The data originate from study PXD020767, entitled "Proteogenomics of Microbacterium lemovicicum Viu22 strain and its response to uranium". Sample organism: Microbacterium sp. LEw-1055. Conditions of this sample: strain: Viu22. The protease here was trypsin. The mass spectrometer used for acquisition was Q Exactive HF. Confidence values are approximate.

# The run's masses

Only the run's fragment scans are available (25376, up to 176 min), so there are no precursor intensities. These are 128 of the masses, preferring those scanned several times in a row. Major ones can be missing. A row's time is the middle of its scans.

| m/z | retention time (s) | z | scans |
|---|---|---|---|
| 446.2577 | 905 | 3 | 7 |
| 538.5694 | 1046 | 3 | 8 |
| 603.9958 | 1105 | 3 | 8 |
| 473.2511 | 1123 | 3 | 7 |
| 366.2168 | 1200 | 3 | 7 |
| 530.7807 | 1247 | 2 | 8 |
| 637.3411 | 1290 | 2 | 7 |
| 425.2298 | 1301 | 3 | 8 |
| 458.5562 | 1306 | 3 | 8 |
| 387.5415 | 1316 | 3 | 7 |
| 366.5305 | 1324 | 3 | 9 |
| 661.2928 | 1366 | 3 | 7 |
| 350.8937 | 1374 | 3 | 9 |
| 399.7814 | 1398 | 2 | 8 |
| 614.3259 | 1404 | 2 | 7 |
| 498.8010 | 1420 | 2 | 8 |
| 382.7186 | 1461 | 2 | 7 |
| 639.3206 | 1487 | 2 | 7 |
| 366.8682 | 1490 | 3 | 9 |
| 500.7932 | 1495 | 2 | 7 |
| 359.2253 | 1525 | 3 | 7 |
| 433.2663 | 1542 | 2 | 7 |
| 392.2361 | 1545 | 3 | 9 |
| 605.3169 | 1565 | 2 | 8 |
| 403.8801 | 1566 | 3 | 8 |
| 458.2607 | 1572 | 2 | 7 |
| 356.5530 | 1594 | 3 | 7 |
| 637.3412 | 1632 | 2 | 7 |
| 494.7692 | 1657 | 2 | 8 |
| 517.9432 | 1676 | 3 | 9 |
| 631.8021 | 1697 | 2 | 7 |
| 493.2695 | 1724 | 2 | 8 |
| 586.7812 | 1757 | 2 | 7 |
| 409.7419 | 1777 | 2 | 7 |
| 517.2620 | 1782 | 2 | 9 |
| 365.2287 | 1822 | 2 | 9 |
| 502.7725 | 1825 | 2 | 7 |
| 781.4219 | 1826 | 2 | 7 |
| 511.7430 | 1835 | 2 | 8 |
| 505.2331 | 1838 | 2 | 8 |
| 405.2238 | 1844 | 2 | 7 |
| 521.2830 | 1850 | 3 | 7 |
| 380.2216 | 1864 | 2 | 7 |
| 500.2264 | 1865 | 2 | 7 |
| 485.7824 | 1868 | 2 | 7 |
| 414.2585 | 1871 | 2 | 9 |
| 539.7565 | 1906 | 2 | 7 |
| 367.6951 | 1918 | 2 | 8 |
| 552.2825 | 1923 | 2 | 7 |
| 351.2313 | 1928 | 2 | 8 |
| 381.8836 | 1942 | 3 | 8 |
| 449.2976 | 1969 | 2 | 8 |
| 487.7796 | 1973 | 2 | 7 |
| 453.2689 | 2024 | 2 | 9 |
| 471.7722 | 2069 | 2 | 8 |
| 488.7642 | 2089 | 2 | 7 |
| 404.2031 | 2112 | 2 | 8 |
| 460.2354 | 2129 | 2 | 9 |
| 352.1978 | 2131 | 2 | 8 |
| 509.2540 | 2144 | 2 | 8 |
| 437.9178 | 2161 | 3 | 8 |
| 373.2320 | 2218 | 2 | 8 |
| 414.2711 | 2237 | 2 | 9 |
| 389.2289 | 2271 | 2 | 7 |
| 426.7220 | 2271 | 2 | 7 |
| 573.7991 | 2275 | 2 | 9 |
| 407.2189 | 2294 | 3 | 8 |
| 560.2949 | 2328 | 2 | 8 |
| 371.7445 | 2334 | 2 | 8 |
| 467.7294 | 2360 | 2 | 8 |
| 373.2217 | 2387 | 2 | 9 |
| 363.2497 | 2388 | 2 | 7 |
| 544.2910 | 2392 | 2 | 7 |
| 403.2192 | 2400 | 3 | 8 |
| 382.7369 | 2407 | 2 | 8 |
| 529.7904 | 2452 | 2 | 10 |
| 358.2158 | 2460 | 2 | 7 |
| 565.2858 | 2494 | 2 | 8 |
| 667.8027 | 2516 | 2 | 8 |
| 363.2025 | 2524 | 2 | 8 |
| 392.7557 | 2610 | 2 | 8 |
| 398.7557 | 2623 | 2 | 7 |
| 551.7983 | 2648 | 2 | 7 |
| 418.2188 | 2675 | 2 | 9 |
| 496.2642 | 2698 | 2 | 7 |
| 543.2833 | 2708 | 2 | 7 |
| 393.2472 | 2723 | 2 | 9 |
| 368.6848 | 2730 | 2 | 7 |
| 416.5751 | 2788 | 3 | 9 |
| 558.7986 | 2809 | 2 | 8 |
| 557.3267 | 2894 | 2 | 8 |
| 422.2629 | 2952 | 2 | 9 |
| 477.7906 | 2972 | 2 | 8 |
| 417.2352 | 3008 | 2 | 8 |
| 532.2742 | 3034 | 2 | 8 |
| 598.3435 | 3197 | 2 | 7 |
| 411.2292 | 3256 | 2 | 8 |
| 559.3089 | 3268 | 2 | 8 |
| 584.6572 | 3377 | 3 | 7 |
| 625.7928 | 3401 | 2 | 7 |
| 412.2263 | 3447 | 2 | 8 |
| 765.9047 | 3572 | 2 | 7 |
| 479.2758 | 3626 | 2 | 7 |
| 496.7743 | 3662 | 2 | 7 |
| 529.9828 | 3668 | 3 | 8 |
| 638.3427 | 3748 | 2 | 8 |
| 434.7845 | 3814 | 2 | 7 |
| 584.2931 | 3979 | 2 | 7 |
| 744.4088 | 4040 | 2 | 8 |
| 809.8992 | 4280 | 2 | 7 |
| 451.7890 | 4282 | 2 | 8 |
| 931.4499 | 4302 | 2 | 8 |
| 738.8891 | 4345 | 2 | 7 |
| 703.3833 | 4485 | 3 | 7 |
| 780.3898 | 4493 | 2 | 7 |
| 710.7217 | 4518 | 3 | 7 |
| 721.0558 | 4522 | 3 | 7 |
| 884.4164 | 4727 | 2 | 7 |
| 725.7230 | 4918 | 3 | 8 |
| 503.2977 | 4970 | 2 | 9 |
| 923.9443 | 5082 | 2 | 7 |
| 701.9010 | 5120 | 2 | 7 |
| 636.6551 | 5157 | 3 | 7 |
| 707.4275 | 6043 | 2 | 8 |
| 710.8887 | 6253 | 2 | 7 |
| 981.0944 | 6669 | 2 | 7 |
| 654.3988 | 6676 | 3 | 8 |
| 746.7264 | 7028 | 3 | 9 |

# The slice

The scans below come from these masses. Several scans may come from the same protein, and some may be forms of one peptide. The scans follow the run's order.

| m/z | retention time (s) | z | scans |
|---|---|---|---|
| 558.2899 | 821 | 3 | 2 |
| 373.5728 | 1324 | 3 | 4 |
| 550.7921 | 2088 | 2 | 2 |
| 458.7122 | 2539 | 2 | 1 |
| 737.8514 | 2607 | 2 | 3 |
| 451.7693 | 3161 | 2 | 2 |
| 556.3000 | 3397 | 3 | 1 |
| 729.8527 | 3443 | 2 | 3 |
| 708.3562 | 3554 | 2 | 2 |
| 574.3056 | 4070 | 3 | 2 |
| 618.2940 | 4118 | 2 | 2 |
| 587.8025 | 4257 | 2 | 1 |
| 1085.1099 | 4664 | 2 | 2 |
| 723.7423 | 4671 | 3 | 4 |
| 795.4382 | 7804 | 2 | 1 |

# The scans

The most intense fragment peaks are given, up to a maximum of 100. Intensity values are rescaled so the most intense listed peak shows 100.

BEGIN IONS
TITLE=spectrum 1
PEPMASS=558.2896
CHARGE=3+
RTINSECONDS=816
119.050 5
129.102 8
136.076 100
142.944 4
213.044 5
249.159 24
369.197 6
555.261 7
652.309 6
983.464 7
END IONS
Leading candidate: YLEKRPYAPGEHGR - fairly high
From: Small ribosomal subunit protein uS4 (rpsD, A0A147ESQ4, Microbacterium testaceum)
Ions assigned:
immonium Y	136.076
a2	249.159
y3	369.197
y5	555.261
y6	652.309
y9	983.464

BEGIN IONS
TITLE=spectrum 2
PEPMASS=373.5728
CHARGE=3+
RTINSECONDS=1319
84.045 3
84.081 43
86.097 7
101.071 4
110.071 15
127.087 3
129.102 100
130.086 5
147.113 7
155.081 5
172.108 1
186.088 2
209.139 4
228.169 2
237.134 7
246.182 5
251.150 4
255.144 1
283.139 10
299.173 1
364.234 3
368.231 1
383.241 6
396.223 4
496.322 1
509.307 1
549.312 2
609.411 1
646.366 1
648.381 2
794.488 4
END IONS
Leading candidate: VKPGQLIHVK - high
From: a variant or close relative of Small ribosomal subunit protein uS4 (rpsD, A0A147ESQ4, Microbacterium testaceum)
Ions assigned:
immonium Q-17	84.045
immonium K-17	84.081
immonium L/I	86.097
immonium Q	101.071
immonium H	110.071
y1-18	129.102
y1-17	130.086
y1	147.113
b2	228.169
y2	246.182
internal PGQ	283.139
internal GQL	299.173
b4-18	364.234
y3	383.241
internal PGQL	396.223
y4	496.322
internal PGQLI	509.307
y5	609.411
internal PGQLIH	646.366
y7	794.488

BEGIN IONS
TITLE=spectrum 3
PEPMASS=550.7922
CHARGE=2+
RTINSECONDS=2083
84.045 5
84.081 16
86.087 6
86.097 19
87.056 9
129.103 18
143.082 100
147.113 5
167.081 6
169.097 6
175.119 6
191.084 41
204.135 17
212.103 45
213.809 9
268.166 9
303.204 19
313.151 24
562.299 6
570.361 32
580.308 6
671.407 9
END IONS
Leading candidate: SMPNTPAVVGK - high
Ions assigned:
immonium K-17	84.081
immonium N	87.056
y1-18	129.103
y1	147.113
a2	191.084
y2	204.135
internal PAV	268.166
y3	303.204
internal PNT	313.151
y6	570.361
internal PNTPAV	580.308
y7	671.407

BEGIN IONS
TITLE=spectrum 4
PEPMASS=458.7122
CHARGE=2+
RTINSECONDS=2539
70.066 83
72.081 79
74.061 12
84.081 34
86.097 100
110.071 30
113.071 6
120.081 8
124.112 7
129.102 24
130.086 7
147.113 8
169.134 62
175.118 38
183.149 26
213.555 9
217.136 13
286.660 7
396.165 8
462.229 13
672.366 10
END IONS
Leading candidate: unknown

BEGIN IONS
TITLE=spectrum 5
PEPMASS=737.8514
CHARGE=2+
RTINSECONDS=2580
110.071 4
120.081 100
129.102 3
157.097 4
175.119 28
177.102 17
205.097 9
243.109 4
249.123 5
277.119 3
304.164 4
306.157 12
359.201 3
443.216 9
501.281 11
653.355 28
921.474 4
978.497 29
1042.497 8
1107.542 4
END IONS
Leading candidate: VGFEGGQM[Oxidation]PLHMR - high
From: Large ribosomal subunit protein uL15 (rplO, A0A4Y3QFX1, Microbacterium testaceum)
Ions assigned:
immonium H	110.071
immonium F	120.081
a2	129.102
b2	157.097
y1	175.119
internal GF-28	177.102
internal GF	205.097
internal GGQ	243.109
internal FE-28	249.123
internal FE	277.119
b3	304.164
y2	306.157
y3	443.216
y5	653.355
y8-64	921.474
y9-64	978.497
y9	1042.497
y10-64	1107.542

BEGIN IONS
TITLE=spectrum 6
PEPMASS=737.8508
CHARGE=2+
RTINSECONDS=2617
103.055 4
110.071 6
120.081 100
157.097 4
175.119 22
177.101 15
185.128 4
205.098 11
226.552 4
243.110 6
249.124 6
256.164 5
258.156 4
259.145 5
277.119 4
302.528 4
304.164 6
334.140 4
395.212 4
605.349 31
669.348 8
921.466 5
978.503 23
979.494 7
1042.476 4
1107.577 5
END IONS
The same precursor as scan 5. A modification may sit on another residue here, which would move the fragments between the two sites. Shared peaks include scan 5's b2, b3, y1 and y9.
Leading candidate: VGFEGGQMPLHM[Oxidation]R - fairly high
From: Large ribosomal subunit protein uL15 (rplO, A0A4Y3QFX1, Microbacterium testaceum)
Ions assigned:
immonium H	110.071
immonium F	120.081
b2	157.097
y1	175.119
internal GF-28	177.101
internal GF	205.098
internal GGQ	243.110
internal FE-28	249.124
y2-64	258.156
internal FE	277.119
b3	304.164
internal GFE	334.140
y3-64	395.212
y5-64	605.349
y5	669.348
y8-64	921.466
y9	1042.476

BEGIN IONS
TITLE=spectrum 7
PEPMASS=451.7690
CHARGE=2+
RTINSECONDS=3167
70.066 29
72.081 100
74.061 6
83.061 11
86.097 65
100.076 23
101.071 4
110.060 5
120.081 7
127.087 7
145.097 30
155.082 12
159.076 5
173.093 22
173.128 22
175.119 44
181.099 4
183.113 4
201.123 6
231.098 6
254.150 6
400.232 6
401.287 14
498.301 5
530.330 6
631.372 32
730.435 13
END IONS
Leading candidate: ATVTELLR - high
Ions assigned:
immonium V	72.081
immonium T	74.061
immonium L/I	86.097
a2	145.097
b2-18	155.082
b2	173.093
internal TV-28	173.128
y1	175.119
internal TV-18	183.113
internal TV	201.123
internal TE	231.098
b3-18	254.150
y3	401.287
y4	530.330
y5	631.372
y6	730.435

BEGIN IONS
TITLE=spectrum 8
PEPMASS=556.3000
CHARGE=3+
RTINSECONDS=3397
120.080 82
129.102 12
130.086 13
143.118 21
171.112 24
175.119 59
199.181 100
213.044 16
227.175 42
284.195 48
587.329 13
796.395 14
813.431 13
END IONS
Leading candidate: ILGLAGVDDPEGQARR - fairly high
Ions assigned:
internal LG-28	143.118
internal LG	171.112
y1	175.119
a2	199.181
b2	227.175
b3	284.195
y5	587.329
y7	813.431

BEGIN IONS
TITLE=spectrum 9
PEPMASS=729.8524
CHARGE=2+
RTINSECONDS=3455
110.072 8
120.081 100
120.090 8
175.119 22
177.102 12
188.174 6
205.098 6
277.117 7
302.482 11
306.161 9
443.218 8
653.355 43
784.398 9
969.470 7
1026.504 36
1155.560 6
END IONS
Relative to scan 5, this peptide measures about 16.00 Da lighter. Recurring here: scan 5's y1, y2, y3 and y5. Shifted by that mass: that scan's y9 to 1026.504.
Leading candidate: VGFEGGQMPLHMR - high
From: Large ribosomal subunit protein uL15 (rplO, A0A4Y3QFX1, Microbacterium testaceum)
Ions assigned:
immonium H	110.072
immonium F	120.081
y1	175.119
internal GF-28	177.102
internal GF	205.098
internal FE	277.117
y2	306.161
y3	443.218
y5	653.355
y6	784.398
y8	969.470
y9	1026.504
y10	1155.560

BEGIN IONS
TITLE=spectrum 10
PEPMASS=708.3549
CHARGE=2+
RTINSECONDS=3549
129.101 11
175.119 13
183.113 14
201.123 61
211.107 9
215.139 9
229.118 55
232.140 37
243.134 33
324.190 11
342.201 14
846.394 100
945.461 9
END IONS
Leading candidate: EVIEVPSVESDGR - high
Ions assigned:
y1	175.119
a2	201.123
b2-18	211.107
internal IE-28	215.139
b2	229.118
y2	232.140
internal IE	243.134
b3-18	324.190
b3	342.201
y8	846.394
y9	945.461

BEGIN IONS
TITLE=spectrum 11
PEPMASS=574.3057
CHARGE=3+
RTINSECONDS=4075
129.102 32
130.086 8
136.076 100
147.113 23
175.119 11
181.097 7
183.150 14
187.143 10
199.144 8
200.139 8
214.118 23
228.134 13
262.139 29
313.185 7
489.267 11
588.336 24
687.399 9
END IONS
Leading candidate: NPFRVEYQVVNLDK - fairly high
From: Large ribosomal subunit protein uL15 (rplO, A0A4Y3QFX1, Microbacterium testaceum)
Ions assigned:
y1-18	129.102
y1-17	130.086
immonium Y	136.076
y1	147.113
internal VV	199.144
internal QV-28	200.139
internal VN	214.118
internal QV	228.134
y2	262.139
internal VVN	313.185
y4	489.267
y5	588.336
y6	687.399

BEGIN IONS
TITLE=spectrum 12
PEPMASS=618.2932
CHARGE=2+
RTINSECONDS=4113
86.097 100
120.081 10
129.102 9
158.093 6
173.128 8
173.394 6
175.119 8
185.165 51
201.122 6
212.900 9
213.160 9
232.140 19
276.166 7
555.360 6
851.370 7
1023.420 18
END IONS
Leading candidate: VIGDFNGWDGR - fairly high
Ions assigned:
immonium L/I	86.097
immonium F	120.081
y1-17	158.093
y1	175.119
a2	185.165
b2	213.160
y2	232.140
y7	851.370
y9	1023.420

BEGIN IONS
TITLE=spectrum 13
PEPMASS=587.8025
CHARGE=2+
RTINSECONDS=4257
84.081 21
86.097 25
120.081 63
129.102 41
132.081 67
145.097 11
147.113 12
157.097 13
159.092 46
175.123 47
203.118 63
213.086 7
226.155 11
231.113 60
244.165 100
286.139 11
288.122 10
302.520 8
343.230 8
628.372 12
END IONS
Leading candidate: KDETATVDAPK - low
From: Large ribosomal subunit protein uL15 (rplO, A0A4Y3QFX1, Microbacterium testaceum), if the peptide is right
Ions assigned:
immonium K-17	84.081
y1-18	129.102
y1	147.113
y2-18	226.155
y2	244.165

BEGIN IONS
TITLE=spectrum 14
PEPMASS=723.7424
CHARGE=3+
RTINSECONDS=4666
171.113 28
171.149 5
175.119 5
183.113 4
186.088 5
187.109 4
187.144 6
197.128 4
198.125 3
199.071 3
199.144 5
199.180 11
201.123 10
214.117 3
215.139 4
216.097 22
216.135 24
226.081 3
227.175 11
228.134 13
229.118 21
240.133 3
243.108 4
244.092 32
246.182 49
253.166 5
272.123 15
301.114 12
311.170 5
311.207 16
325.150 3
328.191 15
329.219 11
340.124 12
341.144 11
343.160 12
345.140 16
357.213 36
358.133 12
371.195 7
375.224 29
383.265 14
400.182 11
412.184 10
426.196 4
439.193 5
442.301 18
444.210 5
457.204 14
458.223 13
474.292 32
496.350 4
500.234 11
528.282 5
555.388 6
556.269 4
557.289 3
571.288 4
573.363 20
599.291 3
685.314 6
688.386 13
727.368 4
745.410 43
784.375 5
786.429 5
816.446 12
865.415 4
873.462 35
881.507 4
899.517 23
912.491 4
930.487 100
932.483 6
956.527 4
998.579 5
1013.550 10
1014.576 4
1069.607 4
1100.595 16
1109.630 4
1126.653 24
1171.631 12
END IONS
Leading candidate: SKLILTNEVAGLGGAGDVVEVK - high
Ions assigned:
internal VA	171.113
internal VV-28	171.149
internal GGA	186.088
internal LT-28	187.144
internal LT-18	197.128
b2-18	198.125
internal VV	199.144
internal LI-28	199.180
internal EV-28	201.123
internal LT	215.139
internal TN	216.097
b2	216.135
internal NE-18	226.081
internal LI	227.175
internal VAG	228.134
internal EV	229.118
internal GGAG	243.108
internal NE	244.092
y2	246.182
internal GDV	272.123
internal GAGD	301.114
b3-18	311.207
internal NEV-18	325.150
b3	329.219
internal NEV	343.160
internal TNE	345.140
y3-18	357.213
internal GDVV	371.195
y3	375.224
b4	442.301
internal TNEV	444.210
internal LTNE	458.223
y4	474.292
b5	555.388
y5	573.363
y6	688.386
y7	745.410
y8	816.446
y9	873.462
b8-18	881.507
b8	899.517
y10-18	912.491
y10	930.487
b9	998.579
y12	1100.595
b11-17	1109.630
b11	1126.653
y13	1171.631

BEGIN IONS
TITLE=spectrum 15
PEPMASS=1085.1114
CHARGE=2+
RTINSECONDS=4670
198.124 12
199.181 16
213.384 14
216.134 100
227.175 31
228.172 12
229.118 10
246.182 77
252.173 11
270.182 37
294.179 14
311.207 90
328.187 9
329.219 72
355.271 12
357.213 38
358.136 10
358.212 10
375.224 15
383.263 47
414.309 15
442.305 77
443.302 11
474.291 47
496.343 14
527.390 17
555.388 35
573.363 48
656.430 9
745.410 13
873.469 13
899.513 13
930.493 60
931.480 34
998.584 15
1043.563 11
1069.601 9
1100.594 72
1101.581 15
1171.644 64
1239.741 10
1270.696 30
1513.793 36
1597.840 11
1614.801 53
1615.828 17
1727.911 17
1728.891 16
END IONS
The same neutral mass as scan 14, at another charge and at about the same time. Shared peaks include that scan's y3, y4, y5, y7, y9, y10, y12 and y13.
Leading candidate: SKLILTNEVAGLGGAGDVVEVK - high
Ions assigned:
b2-18	198.124
internal LI-28	199.181
b2	216.134
internal LI	227.175
y2-18	228.172
internal EV	229.118
y2	246.182
b3-18	311.207
internal VVE	328.187
b3	329.219
internal KLI	355.271
y3-18	357.213
y3	375.224
a4	414.309
b4	442.305
y4	474.291
a5	527.390
b5	555.388
y5	573.363
b6	656.430
y7	745.410
y9	873.469
b8	899.513
y10	930.493
b9	998.584
y11	1043.563
y12	1100.594
y13	1171.644
b12	1239.741
y14	1270.696
y16	1513.793
y17	1614.801
y18	1727.911

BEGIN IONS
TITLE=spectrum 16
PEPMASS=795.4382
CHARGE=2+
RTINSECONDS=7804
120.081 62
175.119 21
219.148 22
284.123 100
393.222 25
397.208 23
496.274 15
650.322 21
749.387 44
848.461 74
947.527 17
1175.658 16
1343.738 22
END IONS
Leading candidate: FVPADLVVVAADAFR - high
Ions assigned:
immonium F	120.081
y1	175.119
a2	219.148
internal PAD	284.123
y3	393.222
internal PADL	397.208
internal PADLV	496.274
y6	650.322
y7	749.387
y8	848.461
y9	947.527
y11	1175.658
y13	1343.738

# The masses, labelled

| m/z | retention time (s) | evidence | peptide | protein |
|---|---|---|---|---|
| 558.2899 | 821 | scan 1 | YLEKRPYAPGEHGR | rpsD |
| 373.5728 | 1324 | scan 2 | VKPGQLIHVK | a variant or close relative of rpsD |
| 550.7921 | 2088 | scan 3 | SMPNTPAVVGK | - |
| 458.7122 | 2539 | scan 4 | no label | - |
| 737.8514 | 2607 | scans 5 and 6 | VGFEGGQM[Oxidation]PLHMR | rplO |
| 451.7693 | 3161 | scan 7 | ATVTELLR | - |
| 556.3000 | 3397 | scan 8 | ILGLAGVDDPEGQARR | - |
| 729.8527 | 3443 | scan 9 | VGFEGGQMPLHMR | rplO |
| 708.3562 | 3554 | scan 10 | EVIEVPSVESDGR | - |
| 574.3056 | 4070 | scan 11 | NPFRVEYQVVNLDK | rplO |
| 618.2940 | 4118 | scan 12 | VIGDFNGWDGR | - |
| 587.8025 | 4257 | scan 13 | KDETATVDAPK (uncertain) | rplO, if the peptide is right |
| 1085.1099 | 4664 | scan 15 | SKLILTNEVAGLGGAGDVVEVK | - |
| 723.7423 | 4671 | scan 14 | SKLILTNEVAGLGGAGDVVEVK | - |
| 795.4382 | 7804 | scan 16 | FVPADLVVVAADAFR | - |

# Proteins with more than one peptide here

- Scans 1 and 2: 2 peptides of Small ribosomal subunit protein uS4 (rpsD, A0A147ESQ4, Microbacterium testaceum) or of its close relatives.
- Scans 5, 6, 9 and 11: 2 peptides of Large ribosomal subunit protein uL15 (rplO, A0A4Y3QFX1, Microbacterium testaceum). These scans cover residues 80-92 and 101-114 of its 177 residues. Scan 13 may belong here too.